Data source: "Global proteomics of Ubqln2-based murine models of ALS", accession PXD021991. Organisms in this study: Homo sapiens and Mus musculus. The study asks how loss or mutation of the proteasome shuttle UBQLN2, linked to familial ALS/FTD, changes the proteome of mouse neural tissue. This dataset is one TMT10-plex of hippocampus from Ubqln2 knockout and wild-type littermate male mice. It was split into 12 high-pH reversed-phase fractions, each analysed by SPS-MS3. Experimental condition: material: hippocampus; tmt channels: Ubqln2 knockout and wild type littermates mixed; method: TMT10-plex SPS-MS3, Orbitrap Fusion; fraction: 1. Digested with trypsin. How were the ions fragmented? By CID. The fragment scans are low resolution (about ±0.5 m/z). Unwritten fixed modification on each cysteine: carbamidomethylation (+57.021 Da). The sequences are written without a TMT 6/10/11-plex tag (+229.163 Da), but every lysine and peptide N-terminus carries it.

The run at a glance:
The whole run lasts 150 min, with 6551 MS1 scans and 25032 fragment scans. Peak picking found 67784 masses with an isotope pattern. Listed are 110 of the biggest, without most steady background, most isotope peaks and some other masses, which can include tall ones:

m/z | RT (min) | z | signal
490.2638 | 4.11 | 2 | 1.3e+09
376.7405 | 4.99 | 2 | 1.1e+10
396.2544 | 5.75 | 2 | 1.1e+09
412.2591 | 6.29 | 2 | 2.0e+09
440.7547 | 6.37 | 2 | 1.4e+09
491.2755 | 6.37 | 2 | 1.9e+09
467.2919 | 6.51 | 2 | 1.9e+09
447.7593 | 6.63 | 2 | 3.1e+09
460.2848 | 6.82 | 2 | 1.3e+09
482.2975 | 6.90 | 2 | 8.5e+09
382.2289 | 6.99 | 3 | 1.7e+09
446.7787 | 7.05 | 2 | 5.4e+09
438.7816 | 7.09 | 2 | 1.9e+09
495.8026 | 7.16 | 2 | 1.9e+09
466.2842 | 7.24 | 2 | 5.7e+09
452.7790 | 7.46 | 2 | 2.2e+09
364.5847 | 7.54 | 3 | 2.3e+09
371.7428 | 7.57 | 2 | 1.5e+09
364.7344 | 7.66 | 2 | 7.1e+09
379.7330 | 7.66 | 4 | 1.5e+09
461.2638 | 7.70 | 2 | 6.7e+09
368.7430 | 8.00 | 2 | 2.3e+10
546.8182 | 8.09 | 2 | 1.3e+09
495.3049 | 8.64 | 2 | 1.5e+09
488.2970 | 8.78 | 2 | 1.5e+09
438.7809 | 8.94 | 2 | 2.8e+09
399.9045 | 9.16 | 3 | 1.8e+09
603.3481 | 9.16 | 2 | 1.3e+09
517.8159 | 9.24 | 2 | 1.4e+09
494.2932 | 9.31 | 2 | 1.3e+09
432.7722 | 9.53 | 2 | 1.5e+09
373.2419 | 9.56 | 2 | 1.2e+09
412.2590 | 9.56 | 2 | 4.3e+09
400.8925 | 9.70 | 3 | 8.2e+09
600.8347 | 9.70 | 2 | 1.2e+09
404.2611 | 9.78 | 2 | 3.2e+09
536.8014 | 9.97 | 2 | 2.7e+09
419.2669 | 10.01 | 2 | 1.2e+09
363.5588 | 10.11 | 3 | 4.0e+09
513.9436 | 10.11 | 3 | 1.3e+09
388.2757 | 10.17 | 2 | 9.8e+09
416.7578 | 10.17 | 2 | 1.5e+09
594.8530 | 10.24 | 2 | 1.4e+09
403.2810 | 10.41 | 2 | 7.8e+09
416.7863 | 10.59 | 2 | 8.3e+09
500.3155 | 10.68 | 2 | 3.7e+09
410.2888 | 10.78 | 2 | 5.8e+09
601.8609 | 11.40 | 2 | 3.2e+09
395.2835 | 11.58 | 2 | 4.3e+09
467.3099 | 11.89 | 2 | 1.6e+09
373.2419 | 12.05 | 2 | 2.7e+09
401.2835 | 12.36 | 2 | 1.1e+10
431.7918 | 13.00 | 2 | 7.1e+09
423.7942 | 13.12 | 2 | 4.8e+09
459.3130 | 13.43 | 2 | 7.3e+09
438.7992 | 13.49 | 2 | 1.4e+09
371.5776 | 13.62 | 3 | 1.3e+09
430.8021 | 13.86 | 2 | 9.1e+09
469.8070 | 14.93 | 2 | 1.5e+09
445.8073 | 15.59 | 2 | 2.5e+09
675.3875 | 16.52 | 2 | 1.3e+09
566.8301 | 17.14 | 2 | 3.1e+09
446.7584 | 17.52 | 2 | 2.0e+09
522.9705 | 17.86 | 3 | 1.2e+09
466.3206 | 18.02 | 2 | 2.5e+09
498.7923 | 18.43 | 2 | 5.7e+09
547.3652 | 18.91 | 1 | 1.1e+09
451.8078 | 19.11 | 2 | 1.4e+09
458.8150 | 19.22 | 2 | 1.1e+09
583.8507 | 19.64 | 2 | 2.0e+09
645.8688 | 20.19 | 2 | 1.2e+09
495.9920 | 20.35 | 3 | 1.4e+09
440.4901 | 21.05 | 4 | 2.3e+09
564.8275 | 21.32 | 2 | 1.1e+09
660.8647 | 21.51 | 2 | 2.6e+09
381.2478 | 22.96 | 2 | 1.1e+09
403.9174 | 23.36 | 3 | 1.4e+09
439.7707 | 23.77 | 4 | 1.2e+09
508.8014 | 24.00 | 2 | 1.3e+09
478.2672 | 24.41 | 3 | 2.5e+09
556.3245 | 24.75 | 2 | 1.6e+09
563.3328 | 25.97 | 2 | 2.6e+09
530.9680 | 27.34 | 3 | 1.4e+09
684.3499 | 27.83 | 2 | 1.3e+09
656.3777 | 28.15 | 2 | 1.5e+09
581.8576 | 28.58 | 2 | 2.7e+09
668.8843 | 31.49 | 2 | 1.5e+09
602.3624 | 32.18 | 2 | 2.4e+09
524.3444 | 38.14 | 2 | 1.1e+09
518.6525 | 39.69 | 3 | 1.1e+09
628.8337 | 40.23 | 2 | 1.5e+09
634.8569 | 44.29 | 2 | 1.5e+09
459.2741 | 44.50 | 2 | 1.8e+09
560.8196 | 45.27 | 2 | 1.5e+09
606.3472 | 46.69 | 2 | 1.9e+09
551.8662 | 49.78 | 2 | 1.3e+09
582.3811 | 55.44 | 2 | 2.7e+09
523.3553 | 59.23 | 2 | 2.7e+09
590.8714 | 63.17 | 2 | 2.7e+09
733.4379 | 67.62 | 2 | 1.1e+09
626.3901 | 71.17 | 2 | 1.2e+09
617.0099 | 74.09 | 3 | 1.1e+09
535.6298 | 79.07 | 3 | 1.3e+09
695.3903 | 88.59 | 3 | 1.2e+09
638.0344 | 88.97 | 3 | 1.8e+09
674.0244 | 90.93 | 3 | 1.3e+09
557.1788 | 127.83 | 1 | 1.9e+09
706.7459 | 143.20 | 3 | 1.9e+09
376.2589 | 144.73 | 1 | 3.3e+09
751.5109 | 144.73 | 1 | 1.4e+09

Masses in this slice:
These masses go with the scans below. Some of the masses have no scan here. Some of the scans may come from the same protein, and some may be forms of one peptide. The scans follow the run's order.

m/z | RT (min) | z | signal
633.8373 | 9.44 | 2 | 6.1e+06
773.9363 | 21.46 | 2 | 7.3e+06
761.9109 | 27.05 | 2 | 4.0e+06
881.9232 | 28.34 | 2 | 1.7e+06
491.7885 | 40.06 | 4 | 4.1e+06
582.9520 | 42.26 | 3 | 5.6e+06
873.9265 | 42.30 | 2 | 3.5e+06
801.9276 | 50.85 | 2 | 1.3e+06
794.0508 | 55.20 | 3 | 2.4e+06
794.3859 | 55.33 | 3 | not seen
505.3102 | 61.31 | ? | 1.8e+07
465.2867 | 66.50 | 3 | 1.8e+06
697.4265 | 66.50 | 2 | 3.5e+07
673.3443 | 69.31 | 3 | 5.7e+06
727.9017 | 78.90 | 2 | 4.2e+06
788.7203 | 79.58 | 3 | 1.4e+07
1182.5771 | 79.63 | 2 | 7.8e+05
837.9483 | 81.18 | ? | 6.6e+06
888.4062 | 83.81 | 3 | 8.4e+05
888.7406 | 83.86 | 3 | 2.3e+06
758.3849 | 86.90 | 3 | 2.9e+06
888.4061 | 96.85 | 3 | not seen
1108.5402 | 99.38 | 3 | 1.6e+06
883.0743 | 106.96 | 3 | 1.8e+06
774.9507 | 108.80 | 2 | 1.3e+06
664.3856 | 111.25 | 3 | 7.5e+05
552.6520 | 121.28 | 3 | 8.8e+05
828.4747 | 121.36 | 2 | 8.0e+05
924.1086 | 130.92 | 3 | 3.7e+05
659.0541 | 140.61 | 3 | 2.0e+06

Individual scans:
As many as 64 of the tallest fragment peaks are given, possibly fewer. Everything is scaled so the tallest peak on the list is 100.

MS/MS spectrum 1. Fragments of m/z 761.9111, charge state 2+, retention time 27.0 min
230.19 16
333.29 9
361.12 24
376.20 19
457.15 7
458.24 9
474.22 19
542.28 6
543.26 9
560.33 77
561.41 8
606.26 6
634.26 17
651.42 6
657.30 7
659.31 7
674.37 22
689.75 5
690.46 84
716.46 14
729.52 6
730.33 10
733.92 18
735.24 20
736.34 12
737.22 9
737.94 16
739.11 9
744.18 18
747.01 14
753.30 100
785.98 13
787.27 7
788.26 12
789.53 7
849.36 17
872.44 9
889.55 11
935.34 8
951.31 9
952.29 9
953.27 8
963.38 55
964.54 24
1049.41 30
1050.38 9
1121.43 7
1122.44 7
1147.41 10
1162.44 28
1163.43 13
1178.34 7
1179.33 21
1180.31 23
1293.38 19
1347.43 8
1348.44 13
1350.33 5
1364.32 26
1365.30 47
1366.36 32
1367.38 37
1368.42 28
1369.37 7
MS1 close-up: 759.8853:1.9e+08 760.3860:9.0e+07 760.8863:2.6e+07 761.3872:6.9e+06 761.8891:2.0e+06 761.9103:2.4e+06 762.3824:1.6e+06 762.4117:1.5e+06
Proposed peptides:
- MLCQSNPSK (secure, 99%)
Source protein: Leukocyte elastase inhibitor (Serpinb9, O08797)
Assignments: 333.29 [a(1)], 361.12 [b(1)], 376.20 [y(1)], 457.15 [b(2)-NH3], 474.22 [b(2)], 542.28 [y(3)-H2O], 543.26 [y(3)-NH3], 560.33 [y(3)], 561.41 [y(3) 13C], 606.26 [a(3)], 634.26 [b(3)], 657.30 [y(4)-NH3], 674.37 [y(4)], 753.30 [precursor-H2O++], 849.36 [b(5)], 872.44 [y(6)-NH3], 889.55 [y(6)], 935.34 [a(6)], 963.38 [b(6)], 964.54 [b(6) 13C], 1049.41 [y(7)], 1050.38 [y(7) 13C], 1147.41 [b(8)], 1162.44 [y(8)], 1163.43 [y(8) 13C]

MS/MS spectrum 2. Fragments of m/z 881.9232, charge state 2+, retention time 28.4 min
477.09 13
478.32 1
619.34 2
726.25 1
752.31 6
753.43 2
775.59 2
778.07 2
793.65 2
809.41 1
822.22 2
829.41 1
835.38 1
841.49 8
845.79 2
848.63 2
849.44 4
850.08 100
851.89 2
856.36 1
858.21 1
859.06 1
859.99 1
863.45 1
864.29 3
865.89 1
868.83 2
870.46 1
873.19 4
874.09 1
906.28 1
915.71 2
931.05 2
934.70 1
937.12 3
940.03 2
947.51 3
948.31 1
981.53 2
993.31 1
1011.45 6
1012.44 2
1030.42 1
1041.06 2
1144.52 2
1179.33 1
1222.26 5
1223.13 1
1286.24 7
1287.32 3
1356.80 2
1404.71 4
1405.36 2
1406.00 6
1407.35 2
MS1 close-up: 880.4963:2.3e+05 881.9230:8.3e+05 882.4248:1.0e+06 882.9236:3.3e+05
Proposed peptides:
- IM[+15.9949]ENYDCDTK (probable, 90%)
Source protein: ATP-binding cassette sub-family F member 3 (Abcf3, Q8K268)
Assignments: 477.09 [y(2)], 619.34 [b(3)], 752.31 [y(4)], 753.43 [y(4) 13C], 849.44 [y(5)-H2O], 1011.45 [b(6)], 1144.52 [y(7)]

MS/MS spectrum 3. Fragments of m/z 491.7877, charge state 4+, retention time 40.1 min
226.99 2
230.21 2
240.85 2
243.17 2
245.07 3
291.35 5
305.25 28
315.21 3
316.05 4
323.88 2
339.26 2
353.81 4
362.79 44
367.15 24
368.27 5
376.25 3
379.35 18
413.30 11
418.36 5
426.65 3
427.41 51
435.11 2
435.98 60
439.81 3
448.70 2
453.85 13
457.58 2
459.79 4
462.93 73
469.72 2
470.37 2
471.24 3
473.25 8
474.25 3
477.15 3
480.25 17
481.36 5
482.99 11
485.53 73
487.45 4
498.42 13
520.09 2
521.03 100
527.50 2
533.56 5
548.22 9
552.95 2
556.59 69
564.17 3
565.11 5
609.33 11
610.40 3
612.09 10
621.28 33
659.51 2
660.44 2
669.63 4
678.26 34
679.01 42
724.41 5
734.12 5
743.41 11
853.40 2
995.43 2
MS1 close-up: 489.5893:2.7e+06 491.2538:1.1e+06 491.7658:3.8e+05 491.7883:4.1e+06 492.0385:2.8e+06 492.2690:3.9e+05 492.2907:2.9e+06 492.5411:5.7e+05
Proposed peptides:
- HIEDEAAVLQRPK (secure, 99%)
Source protein: Protein arginine N-methyltransferase 9 (Prmt9, Q3U3W5)
Assignments: 305.25 [b(3)++], 315.21 [y(3)++], 339.26 [a(1)], 362.79 [b(4)++], 367.15 [b(1)], 368.27 [b(1) 13C], 376.25 [y(1)], 379.35 [y(4)++], 427.41 [b(5)++], 435.98 [y(5)++], 453.85 [b(6)-H2O++], 462.93 [b(6)++], 473.25 [y(2)], 474.25 [y(2) 13C], 480.25 [b(2)], 481.36 [b(2) 13C], 485.53 [y(6)++], 498.42 [b(7)++], 521.03 [y(7)++], 548.22 [b(8)++], 556.59 [y(8)++], 609.33 [b(3)], 610.40 [b(3) 13C], 621.28 [y(9)++], 678.26 [y(10)++], 724.41 [b(4)], 743.41 [y(11)++], 853.40 [b(5)], 995.43 [b(7)]

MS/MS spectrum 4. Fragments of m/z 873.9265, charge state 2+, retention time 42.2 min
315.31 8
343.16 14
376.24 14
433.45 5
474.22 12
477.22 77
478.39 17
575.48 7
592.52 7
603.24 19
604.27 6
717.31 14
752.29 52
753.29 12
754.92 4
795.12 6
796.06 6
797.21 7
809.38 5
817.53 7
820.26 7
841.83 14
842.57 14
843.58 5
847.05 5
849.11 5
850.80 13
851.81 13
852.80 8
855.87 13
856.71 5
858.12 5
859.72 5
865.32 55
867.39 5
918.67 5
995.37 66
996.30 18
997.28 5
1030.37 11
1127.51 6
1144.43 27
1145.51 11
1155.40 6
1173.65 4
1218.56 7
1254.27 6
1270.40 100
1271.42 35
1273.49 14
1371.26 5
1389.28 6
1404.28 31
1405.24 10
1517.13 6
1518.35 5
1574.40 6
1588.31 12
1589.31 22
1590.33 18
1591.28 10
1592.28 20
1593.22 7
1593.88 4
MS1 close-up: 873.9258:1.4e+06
Relative to scan 2, the neutral mass is about 15.99 Da lighter. Recurring here: scan 2's y(2), y(4) and y(7). Shifted by that mass: that scan's b(3) to 603.24, b(6) to 995.37.
Proposed peptides:
- IMENYDCDTK (secure, 99%)
Source protein: ATP-binding cassette sub-family F member 3 (Abcf3, Q8K268)
Assignments: 315.31 [a(1)], 343.16 [b(1)], 376.24 [y(1)], 474.22 [b(2)], 477.22 [y(2)], 478.39 [y(2) 13C], 603.24 [b(3)], 604.27 [b(3) 13C], 717.31 [b(4)], 752.29 [y(4)], 753.29 [y(4) 13C], 865.32 [precursor-H2O++], 867.39 [y(5)], 995.37 [b(6)], 996.30 [b(6) 13C], 1030.37 [y(6)], 1144.43 [y(7)], 1145.51 [y(7) 13C], 1155.40 [b(7)], 1270.40 [b(8)], 1271.42 [b(8) 13C], 1273.49 [y(8)], 1404.28 [y(9)], 1405.24 [y(9) 13C]

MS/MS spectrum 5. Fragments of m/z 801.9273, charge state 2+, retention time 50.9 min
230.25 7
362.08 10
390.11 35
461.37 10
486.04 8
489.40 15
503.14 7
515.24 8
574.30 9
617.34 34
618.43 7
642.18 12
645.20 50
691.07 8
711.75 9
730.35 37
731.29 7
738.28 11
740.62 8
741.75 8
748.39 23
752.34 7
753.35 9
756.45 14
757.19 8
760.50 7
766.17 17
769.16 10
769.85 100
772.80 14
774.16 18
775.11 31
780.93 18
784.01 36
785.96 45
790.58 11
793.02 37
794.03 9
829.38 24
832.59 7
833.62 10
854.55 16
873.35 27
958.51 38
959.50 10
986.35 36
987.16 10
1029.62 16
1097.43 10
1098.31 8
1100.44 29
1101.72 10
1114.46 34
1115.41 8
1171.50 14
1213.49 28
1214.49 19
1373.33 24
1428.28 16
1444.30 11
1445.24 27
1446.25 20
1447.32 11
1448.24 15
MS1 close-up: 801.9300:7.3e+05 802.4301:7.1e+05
Proposed peptides:
- CVQLVEAAAQER (secure, 99%)
Source protein: Isoform 2 of Myomegalin (Pde4dip, Q80YT7-2) (or a close relative)
Assignments: 362.08 [a(1)], 390.11 [b(1)], 461.37 [a(2)], 486.04 [y(4)-NH3], 489.40 [b(2)], 503.14 [y(4)], 574.30 [y(5)], 617.34 [b(3)], 618.43 [b(3) 13C], 645.20 [y(6)], 730.35 [b(4)], 731.29 [b(4) 13C], 757.19 [y(7)-NH3], 774.16 [y(7)], 793.02 [precursor-H2O++], 829.38 [b(5)], 873.35 [y(8)], 958.51 [b(6)], 959.50 [b(6) 13C], 986.35 [y(9)], 987.16 [y(9) 13C], 1029.62 [b(7)], 1097.43 [y(10)-NH3], 1098.31 [y(10)-NH3 13C], 1100.44 [b(8)], 1114.46 [y(10)], 1115.41 [y(10) 13C], 1171.50 [b(9)], 1213.49 [y(11)], 1214.49 [y(11) 13C]

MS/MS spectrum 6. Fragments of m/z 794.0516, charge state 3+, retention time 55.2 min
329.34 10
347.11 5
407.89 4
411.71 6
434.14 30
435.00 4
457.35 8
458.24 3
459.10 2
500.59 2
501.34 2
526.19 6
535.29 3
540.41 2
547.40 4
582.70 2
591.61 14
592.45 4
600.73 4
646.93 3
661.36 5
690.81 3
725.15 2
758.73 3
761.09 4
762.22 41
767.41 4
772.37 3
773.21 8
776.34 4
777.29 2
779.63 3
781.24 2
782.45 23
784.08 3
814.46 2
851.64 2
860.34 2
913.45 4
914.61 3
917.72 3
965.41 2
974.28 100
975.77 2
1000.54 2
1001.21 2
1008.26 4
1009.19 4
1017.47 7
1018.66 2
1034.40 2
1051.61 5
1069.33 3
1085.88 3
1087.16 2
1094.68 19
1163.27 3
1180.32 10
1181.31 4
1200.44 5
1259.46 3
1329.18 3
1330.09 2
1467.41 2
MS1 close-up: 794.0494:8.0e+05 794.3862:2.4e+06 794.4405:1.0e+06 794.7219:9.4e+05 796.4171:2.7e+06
Proposed peptides:
- VPNNCVSSIENM[+15.9949]ENISTAR (secure, 99%)
Source protein: RUN domain-containing protein 3A (Rundc3a, O08576)
Assignments: 329.34 [b(1)], 347.11 [y(3)], 434.14 [y(4)], 435.00 [y(4) 13C], 457.35 [b(6)++], 526.19 [y(9)++], 540.41 [b(3)], 547.40 [y(5)], 591.61 [b(9)-H2O++], 661.36 [y(6)], 690.81 [y(12)++], 772.37 [y(7)-H2O], 784.08 [y(14)++], 814.46 [b(5)], 860.34 [b(13)++], 913.45 [b(6)], 914.61 [b(6) 13C], 974.28 [b(15)++], 1000.54 [b(7)], 1051.61 [y(9)], 1094.68 [b(18)-H2O++], 1180.32 [y(10)], 1181.31 [y(10) 13C]

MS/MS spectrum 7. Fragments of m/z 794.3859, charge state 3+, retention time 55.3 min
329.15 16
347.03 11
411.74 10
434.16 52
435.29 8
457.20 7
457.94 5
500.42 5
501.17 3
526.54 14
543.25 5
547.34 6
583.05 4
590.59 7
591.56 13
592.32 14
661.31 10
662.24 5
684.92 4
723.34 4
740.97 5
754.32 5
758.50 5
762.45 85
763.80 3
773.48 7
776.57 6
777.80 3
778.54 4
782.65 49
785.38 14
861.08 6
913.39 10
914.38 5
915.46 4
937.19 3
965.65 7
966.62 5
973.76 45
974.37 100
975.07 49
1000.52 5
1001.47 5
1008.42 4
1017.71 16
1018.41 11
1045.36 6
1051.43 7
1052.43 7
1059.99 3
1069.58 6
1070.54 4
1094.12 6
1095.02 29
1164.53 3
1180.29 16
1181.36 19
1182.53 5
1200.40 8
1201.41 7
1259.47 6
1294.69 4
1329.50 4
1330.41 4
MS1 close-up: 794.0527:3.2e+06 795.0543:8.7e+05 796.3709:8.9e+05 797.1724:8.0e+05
Proposed peptides:
- VPNNCVSSIENM[+15.9949]ENISTAR with an M+1 precursor (uncertain, 45%)
- VPNNCVSSIEN[+0.9840]M[+15.9949]ENISTAR (uncertain, 45%)
- VPNNCVSSIENM[+15.9949]EN[+0.9840]ISTAR (outside chance, 5%)
Source protein: RUN domain-containing protein 3A (Rundc3a, O08576)
Assignments (best match): 329.15 [b(1)], 347.03 [y(3)], 434.16 [y(4)], 435.29 [y(4) 13C], 526.54 [y(9)++], 547.34 [y(5)], 590.59 [y(10)++], 661.31 [y(6)], 662.24 [y(6) 13C], 913.39 [b(6)], 914.38 [b(6) 13C], 974.37 [b(15)++], 1000.52 [b(7)], 1008.42 [b(16)-H2O++], 1017.71 [b(16)++ or y(18)-H2O++], 1051.43 [y(9)], 1200.40 [b(9)], 1201.41 [b(9) 13C], 1329.50 [b(10)], 1330.41 [b(10) 13C]

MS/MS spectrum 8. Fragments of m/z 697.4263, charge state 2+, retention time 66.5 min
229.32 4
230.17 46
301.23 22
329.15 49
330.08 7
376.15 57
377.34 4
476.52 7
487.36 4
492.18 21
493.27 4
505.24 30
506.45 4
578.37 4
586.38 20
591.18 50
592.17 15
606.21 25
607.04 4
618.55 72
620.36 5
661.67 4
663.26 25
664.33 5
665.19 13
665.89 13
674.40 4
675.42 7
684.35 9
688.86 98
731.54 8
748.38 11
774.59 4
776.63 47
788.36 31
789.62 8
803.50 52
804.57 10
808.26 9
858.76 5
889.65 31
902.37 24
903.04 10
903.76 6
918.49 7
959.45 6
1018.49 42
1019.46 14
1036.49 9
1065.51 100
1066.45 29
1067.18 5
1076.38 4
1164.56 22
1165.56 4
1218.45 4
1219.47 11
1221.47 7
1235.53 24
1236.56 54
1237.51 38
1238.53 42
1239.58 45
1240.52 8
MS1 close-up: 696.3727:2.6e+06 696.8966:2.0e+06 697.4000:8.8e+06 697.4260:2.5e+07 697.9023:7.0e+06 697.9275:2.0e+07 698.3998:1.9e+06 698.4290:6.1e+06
Proposed peptides:
- VYNGILEK (secure, 99%)
Source protein: Stromal interaction molecule 2 (Stim2, P83093)
Assignments: 301.23 [a(1)], 329.15 [b(1)], 376.15 [y(1)], 377.34 [y(1) 13C], 492.18 [b(2)], 493.27 [b(2) 13C], 505.24 [y(2)], 578.37 [a(3)], 606.21 [b(3)], 607.04 [b(3) 13C], 663.26 [b(4)], 664.33 [b(4) 13C], 731.54 [y(4)], 748.38 [a(5)], 788.36 [y(5)], 902.37 [y(6)], 1018.49 [b(7)], 1019.46 [b(7) 13C], 1065.51 [y(7)], 1066.45 [y(7) 13C]

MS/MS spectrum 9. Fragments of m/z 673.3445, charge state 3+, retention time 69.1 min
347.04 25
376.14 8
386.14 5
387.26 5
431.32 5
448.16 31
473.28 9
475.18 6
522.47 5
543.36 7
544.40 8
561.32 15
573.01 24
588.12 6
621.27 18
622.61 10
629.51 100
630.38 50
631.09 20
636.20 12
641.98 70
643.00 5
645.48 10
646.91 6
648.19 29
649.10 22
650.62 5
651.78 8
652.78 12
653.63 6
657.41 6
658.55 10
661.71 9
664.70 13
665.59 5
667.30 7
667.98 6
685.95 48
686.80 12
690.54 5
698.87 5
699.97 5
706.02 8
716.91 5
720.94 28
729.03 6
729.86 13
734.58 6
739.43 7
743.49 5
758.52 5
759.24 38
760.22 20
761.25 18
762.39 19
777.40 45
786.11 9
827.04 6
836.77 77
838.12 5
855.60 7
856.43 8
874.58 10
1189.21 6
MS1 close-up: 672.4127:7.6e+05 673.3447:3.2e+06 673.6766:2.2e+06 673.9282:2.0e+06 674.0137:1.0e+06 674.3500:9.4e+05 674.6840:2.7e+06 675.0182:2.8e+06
Proposed peptides:
- QQGSEPCQILSLTGDR (secure, 99%)
Source protein: Nucleoporin Nup43 (Nup43, P59235)
Assignments: 347.04 [y(3)], 448.16 [y(4)], 561.32 [y(5)], 573.01 [b(8)++ or y(10)-H2O++], 621.27 [y(11)-H2O++], 629.51 [b(9)++], 648.19 [y(6)], 685.95 [b(10)++], 759.24 [b(5)], 760.22 [b(5) 13C], 786.11 [b(12)++], 836.77 [b(13)++], 856.43 [b(6) or y(8)-H2O]

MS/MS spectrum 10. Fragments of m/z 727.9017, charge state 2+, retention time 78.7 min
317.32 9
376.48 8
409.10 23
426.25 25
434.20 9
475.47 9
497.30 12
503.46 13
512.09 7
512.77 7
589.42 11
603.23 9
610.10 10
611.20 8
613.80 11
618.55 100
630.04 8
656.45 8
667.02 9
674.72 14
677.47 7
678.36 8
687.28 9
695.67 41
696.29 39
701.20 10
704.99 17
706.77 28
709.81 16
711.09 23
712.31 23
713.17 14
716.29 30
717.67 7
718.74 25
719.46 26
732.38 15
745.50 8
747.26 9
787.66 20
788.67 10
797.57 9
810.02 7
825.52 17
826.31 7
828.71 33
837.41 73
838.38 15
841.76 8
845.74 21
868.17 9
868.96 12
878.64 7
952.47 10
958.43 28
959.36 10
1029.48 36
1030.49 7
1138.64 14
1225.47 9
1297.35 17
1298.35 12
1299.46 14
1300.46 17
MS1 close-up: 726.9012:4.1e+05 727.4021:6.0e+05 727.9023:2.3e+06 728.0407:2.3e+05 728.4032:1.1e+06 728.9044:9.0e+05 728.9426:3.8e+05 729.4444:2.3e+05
Proposed peptides:
- SWDNILAPGPR (secure, 99%)
Source protein: Apical junction component 1 homolog (Ajm1, A2AJA9)
Assignments: 317.32 [b(1)], 426.25 [y(4)], 475.47 [a(2)], 497.30 [y(5)], 503.46 [b(2)], 618.55 [b(3)], 732.38 [b(4)], 837.41 [y(8)], 838.38 [y(8) 13C], 952.47 [y(9)], 958.43 [b(6)], 959.36 [b(6) 13C], 1029.48 [b(7)], 1030.49 [b(7) 13C], 1138.64 [y(10)]

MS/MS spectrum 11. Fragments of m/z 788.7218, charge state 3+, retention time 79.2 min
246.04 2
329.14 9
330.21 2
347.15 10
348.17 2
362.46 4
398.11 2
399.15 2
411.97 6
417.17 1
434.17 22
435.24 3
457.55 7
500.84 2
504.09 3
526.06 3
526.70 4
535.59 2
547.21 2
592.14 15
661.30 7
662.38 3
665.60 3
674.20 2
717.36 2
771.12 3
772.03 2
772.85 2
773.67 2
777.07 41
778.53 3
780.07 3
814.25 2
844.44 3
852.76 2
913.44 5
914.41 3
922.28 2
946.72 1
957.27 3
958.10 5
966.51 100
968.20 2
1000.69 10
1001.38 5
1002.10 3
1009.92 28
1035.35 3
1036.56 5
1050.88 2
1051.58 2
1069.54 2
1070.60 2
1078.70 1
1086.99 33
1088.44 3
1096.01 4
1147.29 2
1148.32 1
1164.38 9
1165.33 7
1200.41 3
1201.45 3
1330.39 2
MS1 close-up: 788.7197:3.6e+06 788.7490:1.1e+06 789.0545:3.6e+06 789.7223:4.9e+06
Compared with scan 6, the neutral mass is about 15.99 Da lighter. Shared peaks include that scan's b(1), b(5), b(6), y(3), y(4), y(5) and y(6). Shifted by that mass: scan 6's y(9) to 1035.35, y(10) to 1164.38.
Proposed peptides:
- VPNNCVSSIENMENISTAR (secure, 99%)
Source protein: RUN domain-containing protein 3A (Rundc3a, O08576)
Assignments: 246.04 [y(2)], 329.14 [b(1)], 347.15 [y(3)], 434.17 [y(4)], 435.24 [y(4) 13C], 547.21 [y(5)], 592.14 [b(9)-H2O++ or b(9)-NH3++], 661.30 [y(6)], 662.38 [y(6) 13C], 814.25 [b(5)], 913.44 [b(6)], 914.41 [b(6) 13C], 1000.69 [b(16)-H2O++], 1035.35 [y(9)], 1086.99 [b(18)-H2O++], 1164.38 [y(10)], 1165.33 [y(10) 13C]

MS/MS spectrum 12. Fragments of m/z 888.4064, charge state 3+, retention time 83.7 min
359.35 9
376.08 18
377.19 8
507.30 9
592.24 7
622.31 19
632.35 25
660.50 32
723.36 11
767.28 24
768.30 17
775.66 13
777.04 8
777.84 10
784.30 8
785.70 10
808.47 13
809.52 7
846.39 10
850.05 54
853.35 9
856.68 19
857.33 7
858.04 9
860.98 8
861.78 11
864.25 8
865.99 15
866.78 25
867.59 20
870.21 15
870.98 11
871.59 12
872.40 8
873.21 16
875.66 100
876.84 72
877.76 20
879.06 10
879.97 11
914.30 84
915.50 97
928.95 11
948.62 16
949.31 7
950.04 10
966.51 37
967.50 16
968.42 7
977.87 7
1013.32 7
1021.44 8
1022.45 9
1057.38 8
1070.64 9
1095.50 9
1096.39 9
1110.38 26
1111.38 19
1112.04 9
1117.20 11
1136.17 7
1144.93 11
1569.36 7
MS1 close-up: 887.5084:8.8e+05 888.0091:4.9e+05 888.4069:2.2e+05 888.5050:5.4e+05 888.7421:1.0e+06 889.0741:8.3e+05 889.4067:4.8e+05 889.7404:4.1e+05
Proposed peptides:
- M[+15.9949]NEFFPVDDNNEGTDADMK (secure, 99%)
Source protein: ADP-ribose glycohydrolase MACROD2 (Macrod2, Q3UYG8)
Assignments: 376.08 [y(1)], 507.30 [y(2)], 592.24 [a(3)], 622.31 [y(3)], 767.28 [b(4)], 808.47 [y(5)], 809.52 [y(5) 13C], 875.66 [y(14)++], 914.30 [b(5)], 966.51 [y(7)], 967.50 [y(7) 13C], 1021.44 [b(16)++], 1022.45 [y(16)++], 1095.50 [y(8)], 1110.38 [b(7)], 1111.38 [b(7) 13C], 1144.93 [b(18)++]

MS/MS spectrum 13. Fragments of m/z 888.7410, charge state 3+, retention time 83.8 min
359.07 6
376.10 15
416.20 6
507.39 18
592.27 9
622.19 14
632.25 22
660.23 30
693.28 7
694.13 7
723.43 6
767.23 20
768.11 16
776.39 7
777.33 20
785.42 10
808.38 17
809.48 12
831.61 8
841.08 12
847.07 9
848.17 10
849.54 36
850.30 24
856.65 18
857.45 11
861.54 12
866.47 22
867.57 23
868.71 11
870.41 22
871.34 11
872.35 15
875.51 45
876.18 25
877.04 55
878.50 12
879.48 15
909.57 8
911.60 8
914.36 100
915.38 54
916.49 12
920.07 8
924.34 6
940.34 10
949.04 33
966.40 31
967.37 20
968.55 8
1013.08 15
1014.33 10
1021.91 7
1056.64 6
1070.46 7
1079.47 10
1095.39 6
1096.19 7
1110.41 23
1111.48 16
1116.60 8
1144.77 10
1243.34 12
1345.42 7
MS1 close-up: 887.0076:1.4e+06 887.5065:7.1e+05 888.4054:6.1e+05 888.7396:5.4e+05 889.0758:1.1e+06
Proposed peptides:
- M[+15.9949]NEFFPVDDNNEGTDADMK with an M+1 precursor (favoured, 70%)
- M[+15.9949]N[+0.9840]EFFPVDDNNEGTDADMK (outside chance, 25%)
Source protein: ADP-ribose glycohydrolase MACROD2 (Macrod2, Q3UYG8)
Assignments (best match): 376.10 [y(1)], 507.39 [y(2)], 592.27 [a(3)], 622.19 [y(3)], 693.28 [y(4)], 767.23 [b(4)], 777.33 [y(12)++], 808.38 [y(5)], 809.48 [y(5) 13C], 849.54 [b(12)++], 866.47 [y(14)-H2O++], 875.51 [y(14)++], 909.57 [y(6)], 914.36 [b(5)], 915.38 [b(5) 13C], 949.04 [y(15)++], 966.40 [y(7)], 967.37 [y(7) 13C], 1095.39 [y(8)], 1110.41 [b(7)], 1111.48 [b(7) 13C]

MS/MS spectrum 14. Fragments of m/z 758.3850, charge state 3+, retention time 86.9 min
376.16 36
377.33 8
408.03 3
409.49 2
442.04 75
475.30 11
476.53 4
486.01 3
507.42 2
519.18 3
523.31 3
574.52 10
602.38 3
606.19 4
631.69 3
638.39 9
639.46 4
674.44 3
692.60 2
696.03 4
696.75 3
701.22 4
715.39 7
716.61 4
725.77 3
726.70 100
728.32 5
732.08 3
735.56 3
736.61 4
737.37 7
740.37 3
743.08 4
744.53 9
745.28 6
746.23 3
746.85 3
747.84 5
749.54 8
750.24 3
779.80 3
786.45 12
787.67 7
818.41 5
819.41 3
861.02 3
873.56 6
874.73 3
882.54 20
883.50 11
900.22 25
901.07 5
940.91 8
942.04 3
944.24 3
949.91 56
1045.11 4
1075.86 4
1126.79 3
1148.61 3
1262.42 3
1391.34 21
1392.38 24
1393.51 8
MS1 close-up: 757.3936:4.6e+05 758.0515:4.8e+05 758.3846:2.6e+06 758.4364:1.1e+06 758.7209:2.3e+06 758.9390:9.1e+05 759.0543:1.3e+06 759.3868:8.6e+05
Proposed peptides:
- LCVLASNCDEPM[+15.9949]YVK (secure, 99%)
Source protein: Small ribosomal subunit protein eS12 (Rps12, P63323)
Assignments: 376.16 [y(1)], 377.33 [y(1) 13C], 442.04 [y(5)++], 475.30 [y(2)], 574.52 [b(8)++], 602.38 [b(3)], 638.39 [y(3)], 639.46 [y(3) 13C], 715.39 [b(4)], 744.53 [y(10)++], 779.80 [y(11)++], 786.45 [b(5)], 818.41 [b(12)++], 873.56 [b(6)], 874.73 [b(6) 13C], 882.54 [y(5)], 883.50 [y(5) 13C], 900.22 [b(13)++], 940.91 [b(14)-H2O++ or b(14)-NH3++], 949.91 [b(14)++]

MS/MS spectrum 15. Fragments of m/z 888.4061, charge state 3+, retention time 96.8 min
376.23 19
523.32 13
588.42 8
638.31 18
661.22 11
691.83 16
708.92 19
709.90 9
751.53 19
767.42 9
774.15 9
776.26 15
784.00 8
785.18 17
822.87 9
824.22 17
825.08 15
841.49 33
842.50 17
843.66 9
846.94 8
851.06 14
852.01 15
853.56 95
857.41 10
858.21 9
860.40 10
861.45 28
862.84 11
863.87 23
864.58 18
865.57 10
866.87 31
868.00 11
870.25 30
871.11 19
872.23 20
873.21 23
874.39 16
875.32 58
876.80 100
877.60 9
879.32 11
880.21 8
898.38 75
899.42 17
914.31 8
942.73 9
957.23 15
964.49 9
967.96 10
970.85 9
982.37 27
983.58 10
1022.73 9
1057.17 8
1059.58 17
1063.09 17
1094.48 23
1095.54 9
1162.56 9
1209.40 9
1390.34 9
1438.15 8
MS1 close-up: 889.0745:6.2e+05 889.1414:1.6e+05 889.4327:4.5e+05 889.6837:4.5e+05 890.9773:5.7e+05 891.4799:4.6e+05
Proposed peptides:
- MNEFFPVDDNNEGTDADM[+15.9949]K (secure, 99%)
Source protein: ADP-ribose glycohydrolase MACROD2 (Macrod2, Q3UYG8)
Assignments: 376.23 [y(1)], 523.32 [y(2)], 638.31 [y(3)], 785.18 [y(12)++], 824.22 [y(5)], 841.49 [b(12)++], 870.25 [b(13)++], 898.38 [b(5)], 899.42 [b(5) 13C], 982.37 [y(7)], 1094.48 [b(7)], 1095.54 [b(7) 13C]

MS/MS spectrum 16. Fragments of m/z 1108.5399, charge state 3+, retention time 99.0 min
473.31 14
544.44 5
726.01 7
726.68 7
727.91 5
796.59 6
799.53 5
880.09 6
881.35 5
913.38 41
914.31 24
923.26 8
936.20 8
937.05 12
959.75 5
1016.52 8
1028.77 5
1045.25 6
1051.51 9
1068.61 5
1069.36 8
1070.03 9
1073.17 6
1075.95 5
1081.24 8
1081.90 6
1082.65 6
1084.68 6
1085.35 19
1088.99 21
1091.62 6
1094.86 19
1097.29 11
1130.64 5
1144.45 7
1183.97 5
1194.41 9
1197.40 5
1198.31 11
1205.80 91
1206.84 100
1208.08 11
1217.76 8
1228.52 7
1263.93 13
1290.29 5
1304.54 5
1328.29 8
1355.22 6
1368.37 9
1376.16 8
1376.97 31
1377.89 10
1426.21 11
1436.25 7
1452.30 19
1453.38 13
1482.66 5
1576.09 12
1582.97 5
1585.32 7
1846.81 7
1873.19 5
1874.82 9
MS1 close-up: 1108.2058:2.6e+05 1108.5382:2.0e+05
Proposed peptides: no reliable match

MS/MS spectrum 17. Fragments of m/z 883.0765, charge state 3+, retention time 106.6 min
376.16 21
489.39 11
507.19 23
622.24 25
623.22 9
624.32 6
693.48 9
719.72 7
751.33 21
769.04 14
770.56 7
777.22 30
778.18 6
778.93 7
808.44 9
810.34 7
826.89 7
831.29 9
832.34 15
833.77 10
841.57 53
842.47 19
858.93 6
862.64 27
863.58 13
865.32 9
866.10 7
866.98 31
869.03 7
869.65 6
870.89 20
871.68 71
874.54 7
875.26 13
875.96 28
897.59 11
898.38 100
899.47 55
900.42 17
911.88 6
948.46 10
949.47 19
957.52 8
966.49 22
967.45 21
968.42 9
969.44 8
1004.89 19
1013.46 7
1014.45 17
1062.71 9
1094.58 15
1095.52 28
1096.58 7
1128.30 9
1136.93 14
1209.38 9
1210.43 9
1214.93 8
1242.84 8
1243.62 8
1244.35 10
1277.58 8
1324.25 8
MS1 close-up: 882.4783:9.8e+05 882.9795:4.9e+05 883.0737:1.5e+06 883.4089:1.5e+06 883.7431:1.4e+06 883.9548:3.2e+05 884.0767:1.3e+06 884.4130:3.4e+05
Compared with scan 15, the neutral mass is about 15.99 Da lighter. Recurring here: scan 15's b(5), b(7), b(12)++ and y(1). Moved by the same mass: scan 15's y(2) to 507.19, y(3) to 622.24, y(5) to 808.44, y(7) to 966.49.
Proposed peptides:
- MNEFFPVDDNNEGTDADMK (secure, 99%)
Source protein: ADP-ribose glycohydrolase MACROD2 (Macrod2, Q3UYG8)
Assignments: 376.16 [y(1)], 507.19 [y(2)], 622.24 [y(3)], 623.22 [y(3) 13C], 693.48 [y(4)], 751.33 [b(4)], 777.22 [y(12)++ or b(11)++], 808.44 [y(5)], 826.89 [y(13)++], 832.34 [b(12)-H2O++], 841.57 [b(12)++], 875.26 [y(14)++], 898.38 [b(5)], 899.47 [b(5) 13C], 948.46 [y(7)-H2O], 966.49 [y(7)], 1094.58 [b(7)], 1095.52 [y(8)], 1096.58 [y(8) 13C], 1136.93 [b(18)++], 1209.38 [y(9) or b(8)]

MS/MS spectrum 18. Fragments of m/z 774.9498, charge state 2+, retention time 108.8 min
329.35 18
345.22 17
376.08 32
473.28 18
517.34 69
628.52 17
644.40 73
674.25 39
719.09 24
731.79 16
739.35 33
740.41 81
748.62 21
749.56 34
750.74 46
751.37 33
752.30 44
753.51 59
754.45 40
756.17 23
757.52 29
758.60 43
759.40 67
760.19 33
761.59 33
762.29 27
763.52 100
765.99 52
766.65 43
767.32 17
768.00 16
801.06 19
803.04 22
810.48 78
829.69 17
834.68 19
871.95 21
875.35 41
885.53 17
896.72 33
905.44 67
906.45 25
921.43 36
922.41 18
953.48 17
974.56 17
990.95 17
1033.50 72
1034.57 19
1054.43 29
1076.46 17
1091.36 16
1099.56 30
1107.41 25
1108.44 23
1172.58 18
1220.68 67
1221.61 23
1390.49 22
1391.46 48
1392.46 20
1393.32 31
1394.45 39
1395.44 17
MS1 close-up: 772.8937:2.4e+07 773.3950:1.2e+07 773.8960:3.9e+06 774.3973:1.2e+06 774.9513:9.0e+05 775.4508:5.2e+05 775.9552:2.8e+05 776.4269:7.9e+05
Proposed peptides:
- VLSDNYLQVLR (secure, 98%)
Source protein: Kelch domain-containing protein 7A (Klhdc7a, A2APT9)
Assignments: 329.35 [b(1)], 628.52 [y(5)], 644.40 [b(4)], 740.41 [b(5)-H2O], 758.60 [b(5)], 765.99 [precursor-H2O++], 905.44 [y(7)], 906.45 [y(7) 13C], 921.43 [b(6)], 922.41 [b(6) 13C], 1107.41 [y(9)], 1220.68 [y(10)], 1221.61 [y(10) 13C]

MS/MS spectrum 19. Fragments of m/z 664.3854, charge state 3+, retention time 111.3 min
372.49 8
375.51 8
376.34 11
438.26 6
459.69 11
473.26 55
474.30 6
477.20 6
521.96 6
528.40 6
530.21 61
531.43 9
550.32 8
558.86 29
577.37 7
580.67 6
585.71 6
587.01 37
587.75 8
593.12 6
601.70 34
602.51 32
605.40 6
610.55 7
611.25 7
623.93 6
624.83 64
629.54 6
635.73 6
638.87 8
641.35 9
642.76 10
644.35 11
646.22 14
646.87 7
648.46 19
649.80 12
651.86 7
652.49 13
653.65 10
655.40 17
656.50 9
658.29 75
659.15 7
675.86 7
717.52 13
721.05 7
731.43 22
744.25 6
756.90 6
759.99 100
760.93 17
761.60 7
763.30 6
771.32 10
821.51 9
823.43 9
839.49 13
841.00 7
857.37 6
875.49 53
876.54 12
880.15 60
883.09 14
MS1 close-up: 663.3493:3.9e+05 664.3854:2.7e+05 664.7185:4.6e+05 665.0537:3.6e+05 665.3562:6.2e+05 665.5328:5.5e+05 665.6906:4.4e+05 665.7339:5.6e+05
Proposed peptides:
- GLM[+15.9949]QSLPTFIQGPK (secure, 99%)
Source protein: Complement C1q-like protein 3 (C1ql3, Q9ESN4)
Assignments: 376.34 [y(1)], 459.69 [y(6)++], 473.26 [y(2)], 474.30 [y(2) 13C], 530.21 [y(3)], 558.86 [y(8)++], 601.70 [b(9)-H2O++], 641.35 [y(4)-NH3], 658.29 [y(4)], 659.15 [y(4) 13C], 731.43 [b(11)++], 759.99 [b(12)++], 771.32 [y(5)], 857.37 [b(6)-H2O], 875.49 [b(6)], 876.54 [b(6) 13C]

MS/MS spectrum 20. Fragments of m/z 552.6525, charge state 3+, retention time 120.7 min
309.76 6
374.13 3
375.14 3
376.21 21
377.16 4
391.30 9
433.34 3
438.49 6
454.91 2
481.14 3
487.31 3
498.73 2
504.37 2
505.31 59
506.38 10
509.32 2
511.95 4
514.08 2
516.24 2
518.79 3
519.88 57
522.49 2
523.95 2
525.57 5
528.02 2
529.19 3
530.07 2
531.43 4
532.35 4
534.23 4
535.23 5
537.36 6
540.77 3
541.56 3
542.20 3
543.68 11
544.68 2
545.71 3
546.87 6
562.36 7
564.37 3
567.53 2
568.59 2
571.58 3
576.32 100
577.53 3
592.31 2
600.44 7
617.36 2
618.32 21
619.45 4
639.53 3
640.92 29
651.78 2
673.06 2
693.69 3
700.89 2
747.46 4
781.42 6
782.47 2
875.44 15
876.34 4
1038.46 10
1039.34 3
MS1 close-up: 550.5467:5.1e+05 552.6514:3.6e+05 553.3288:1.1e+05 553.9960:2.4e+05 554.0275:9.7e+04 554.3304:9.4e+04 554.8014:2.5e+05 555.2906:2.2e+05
Proposed peptides:
- LADAFQYIEK (secure, 99%)
Source protein: Phospholipid-transporting ATPase IF (Atp11b, Q6DFW5)
Assignments: 376.21 [y(1)], 377.16 [y(1) 13C], 391.30 [y(4)++], 487.31 [y(2)-H2O], 505.31 [y(2)], 506.38 [y(2) 13C], 519.88 [b(7)++], 529.19 [b(3)], 564.37 [y(7)++], 576.32 [b(8)++], 618.32 [y(3)], 619.45 [y(3) 13C], 640.92 [b(9)++], 747.46 [b(5)], 781.42 [y(4)], 782.47 [y(4) 13C], 875.44 [b(6)], 876.34 [b(6) 13C], 1038.46 [b(7)], 1039.34 [b(7) 13C]

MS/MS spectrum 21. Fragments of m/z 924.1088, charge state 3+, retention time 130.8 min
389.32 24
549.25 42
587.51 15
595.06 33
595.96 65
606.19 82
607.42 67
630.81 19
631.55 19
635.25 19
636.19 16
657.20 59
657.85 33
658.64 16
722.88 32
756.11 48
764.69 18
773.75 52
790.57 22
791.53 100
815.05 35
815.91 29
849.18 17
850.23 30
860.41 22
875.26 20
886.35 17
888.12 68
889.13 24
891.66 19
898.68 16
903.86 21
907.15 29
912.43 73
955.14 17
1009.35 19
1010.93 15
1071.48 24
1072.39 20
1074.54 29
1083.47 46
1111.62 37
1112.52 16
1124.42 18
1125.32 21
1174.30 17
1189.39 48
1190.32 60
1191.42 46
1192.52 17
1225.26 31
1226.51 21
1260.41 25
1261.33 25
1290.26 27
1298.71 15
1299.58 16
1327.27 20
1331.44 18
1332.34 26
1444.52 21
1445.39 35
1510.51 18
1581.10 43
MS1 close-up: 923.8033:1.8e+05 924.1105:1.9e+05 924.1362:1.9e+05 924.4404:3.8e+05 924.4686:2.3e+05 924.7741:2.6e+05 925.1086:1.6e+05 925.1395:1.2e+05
Proposed peptides:
- EEFPQIEASALTTDCGWGCTLR (secure, 99%)
Source protein: Cysteine protease ATG4C (Atg4c, Q811C2)
Assignments: 389.32 [y(3)], 549.25 [y(4)], 606.19 [y(5)], 635.25 [b(3)], 722.88 [b(11)++], 756.11 [y(13)++], 773.75 [b(12)++], 815.05 [b(13)-H2O++], 849.18 [y(7)], 860.41 [b(5)], 1009.35 [y(8)], 1010.93 [y(18)-H2O++], 1083.47 [b(17)++], 1111.62 [b(18)++], 1124.42 [y(9)], 1225.26 [y(10)], 1260.41 [b(9)], 1298.71 [b(21)++], 1331.44 [b(10)], 1444.52 [b(11)], 1510.51 [y(13)]

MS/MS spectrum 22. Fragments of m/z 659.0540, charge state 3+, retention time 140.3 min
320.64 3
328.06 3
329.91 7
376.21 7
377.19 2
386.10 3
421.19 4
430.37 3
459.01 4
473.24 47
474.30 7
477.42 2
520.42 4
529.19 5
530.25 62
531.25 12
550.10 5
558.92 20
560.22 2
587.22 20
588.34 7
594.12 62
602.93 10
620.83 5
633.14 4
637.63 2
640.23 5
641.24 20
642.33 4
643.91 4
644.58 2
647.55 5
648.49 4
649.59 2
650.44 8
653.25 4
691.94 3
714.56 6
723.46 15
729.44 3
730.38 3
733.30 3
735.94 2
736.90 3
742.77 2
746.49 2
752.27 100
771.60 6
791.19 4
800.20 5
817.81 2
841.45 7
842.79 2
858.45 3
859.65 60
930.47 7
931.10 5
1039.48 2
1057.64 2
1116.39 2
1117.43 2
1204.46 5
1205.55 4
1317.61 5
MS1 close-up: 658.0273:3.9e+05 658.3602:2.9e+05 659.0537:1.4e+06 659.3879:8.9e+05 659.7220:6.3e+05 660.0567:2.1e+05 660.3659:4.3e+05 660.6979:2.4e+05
Relative to scan 19, the neutral mass is about 15.99 Da lighter. Recurring here: scan 19's y(1), y(2), y(3) and y(8)++. Moved by the same mass, divided by the ion's charge: that scan's b(12)++ to 752.27.
Proposed peptides:
- GLMQSLPTFIQGPK (secure, 99%)
Source protein: Complement C1q-like protein 3 (C1ql3, Q9ESN4)
Assignments: 376.21 [y(1)], 377.19 [y(1) 13C], 473.24 [y(2)], 474.30 [y(2) 13C], 530.25 [y(3)], 558.92 [y(8)++], 594.12 [b(9)-H2O++], 602.93 [b(9)++], 641.24 [b(4)-H2O or y(4)-NH3], 746.49 [b(5)], 752.27 [b(12)++], 841.45 [b(6)-H2O], 1039.48 [b(8)-H2O], 1057.64 [b(8)], 1317.61 [b(10)]

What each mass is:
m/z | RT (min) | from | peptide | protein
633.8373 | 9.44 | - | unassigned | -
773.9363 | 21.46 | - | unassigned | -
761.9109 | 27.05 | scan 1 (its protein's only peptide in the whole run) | MLCQSNPSK | Serpinb9 (rests on one peptide)
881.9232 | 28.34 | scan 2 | IM[+15.9949]ENYDCDTK | Abcf3
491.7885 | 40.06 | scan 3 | HIEDEAAVLQRPK | Prmt9
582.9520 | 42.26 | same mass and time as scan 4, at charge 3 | IMENYDCDTK | Abcf3
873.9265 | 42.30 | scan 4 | IMENYDCDTK | Abcf3
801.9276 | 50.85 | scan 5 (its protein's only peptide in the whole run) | CVQLVEAAAQER | Pde4dip (or a close relative) (rests on one peptide)
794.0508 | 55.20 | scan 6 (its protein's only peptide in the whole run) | VPNNCVSSIENM[+15.9949]ENISTAR | Rundc3a (rests on one peptide)
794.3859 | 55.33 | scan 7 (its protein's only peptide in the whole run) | VPNNCVSSIENM[+15.9949]ENISTAR with an M+1 precursor (uncertain) | Rundc3a (rests on one peptide)
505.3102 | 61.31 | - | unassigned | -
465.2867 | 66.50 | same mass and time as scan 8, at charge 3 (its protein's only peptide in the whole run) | VYNGILEK | Stim2 (rests on one peptide)
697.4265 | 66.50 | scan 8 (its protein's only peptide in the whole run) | VYNGILEK | Stim2 (rests on one peptide)
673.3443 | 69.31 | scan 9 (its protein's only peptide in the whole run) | QQGSEPCQILSLTGDR | Nup43 (rests on one peptide)
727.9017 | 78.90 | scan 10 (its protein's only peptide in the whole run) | SWDNILAPGPR | Ajm1 (rests on one peptide)
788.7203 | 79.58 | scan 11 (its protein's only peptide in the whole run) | VPNNCVSSIENMENISTAR | Rundc3a (rests on one peptide)
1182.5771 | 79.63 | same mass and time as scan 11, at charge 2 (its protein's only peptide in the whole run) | VPNNCVSSIENMENISTAR | Rundc3a (rests on one peptide)
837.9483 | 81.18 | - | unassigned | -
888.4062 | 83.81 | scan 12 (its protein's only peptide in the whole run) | M[+15.9949]NEFFPVDDNNEGTDADMK | Macrod2 (rests on one peptide)
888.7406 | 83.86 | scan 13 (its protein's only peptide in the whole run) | M[+15.9949]NEFFPVDDNNEGTDADMK with an M+1 precursor (uncertain) | Macrod2 (rests on one peptide)
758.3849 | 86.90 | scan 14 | LCVLASNCDEPM[+15.9949]YVK | Rps12
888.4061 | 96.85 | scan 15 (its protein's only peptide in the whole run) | MNEFFPVDDNNEGTDADM[+15.9949]K | Macrod2 (rests on one peptide)
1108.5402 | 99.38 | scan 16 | unassigned | -
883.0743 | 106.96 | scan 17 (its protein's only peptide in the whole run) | MNEFFPVDDNNEGTDADMK | Macrod2 (rests on one peptide)
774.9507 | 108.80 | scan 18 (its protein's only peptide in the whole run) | VLSDNYLQVLR | Klhdc7a (rests on one peptide)
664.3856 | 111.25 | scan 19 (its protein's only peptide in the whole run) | GLM[+15.9949]QSLPTFIQGPK | C1ql3 (rests on one peptide)
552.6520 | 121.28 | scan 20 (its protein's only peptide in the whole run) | LADAFQYIEK | Atp11b (rests on one peptide)
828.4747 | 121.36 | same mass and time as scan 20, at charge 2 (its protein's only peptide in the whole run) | LADAFQYIEK | Atp11b (rests on one peptide)
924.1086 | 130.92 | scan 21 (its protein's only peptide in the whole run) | EEFPQIEASALTTDCGWGCTLR | Atg4c (rests on one peptide)
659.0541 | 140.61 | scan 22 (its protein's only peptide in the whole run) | GLMQSLPTFIQGPK | C1ql3 (rests on one peptide)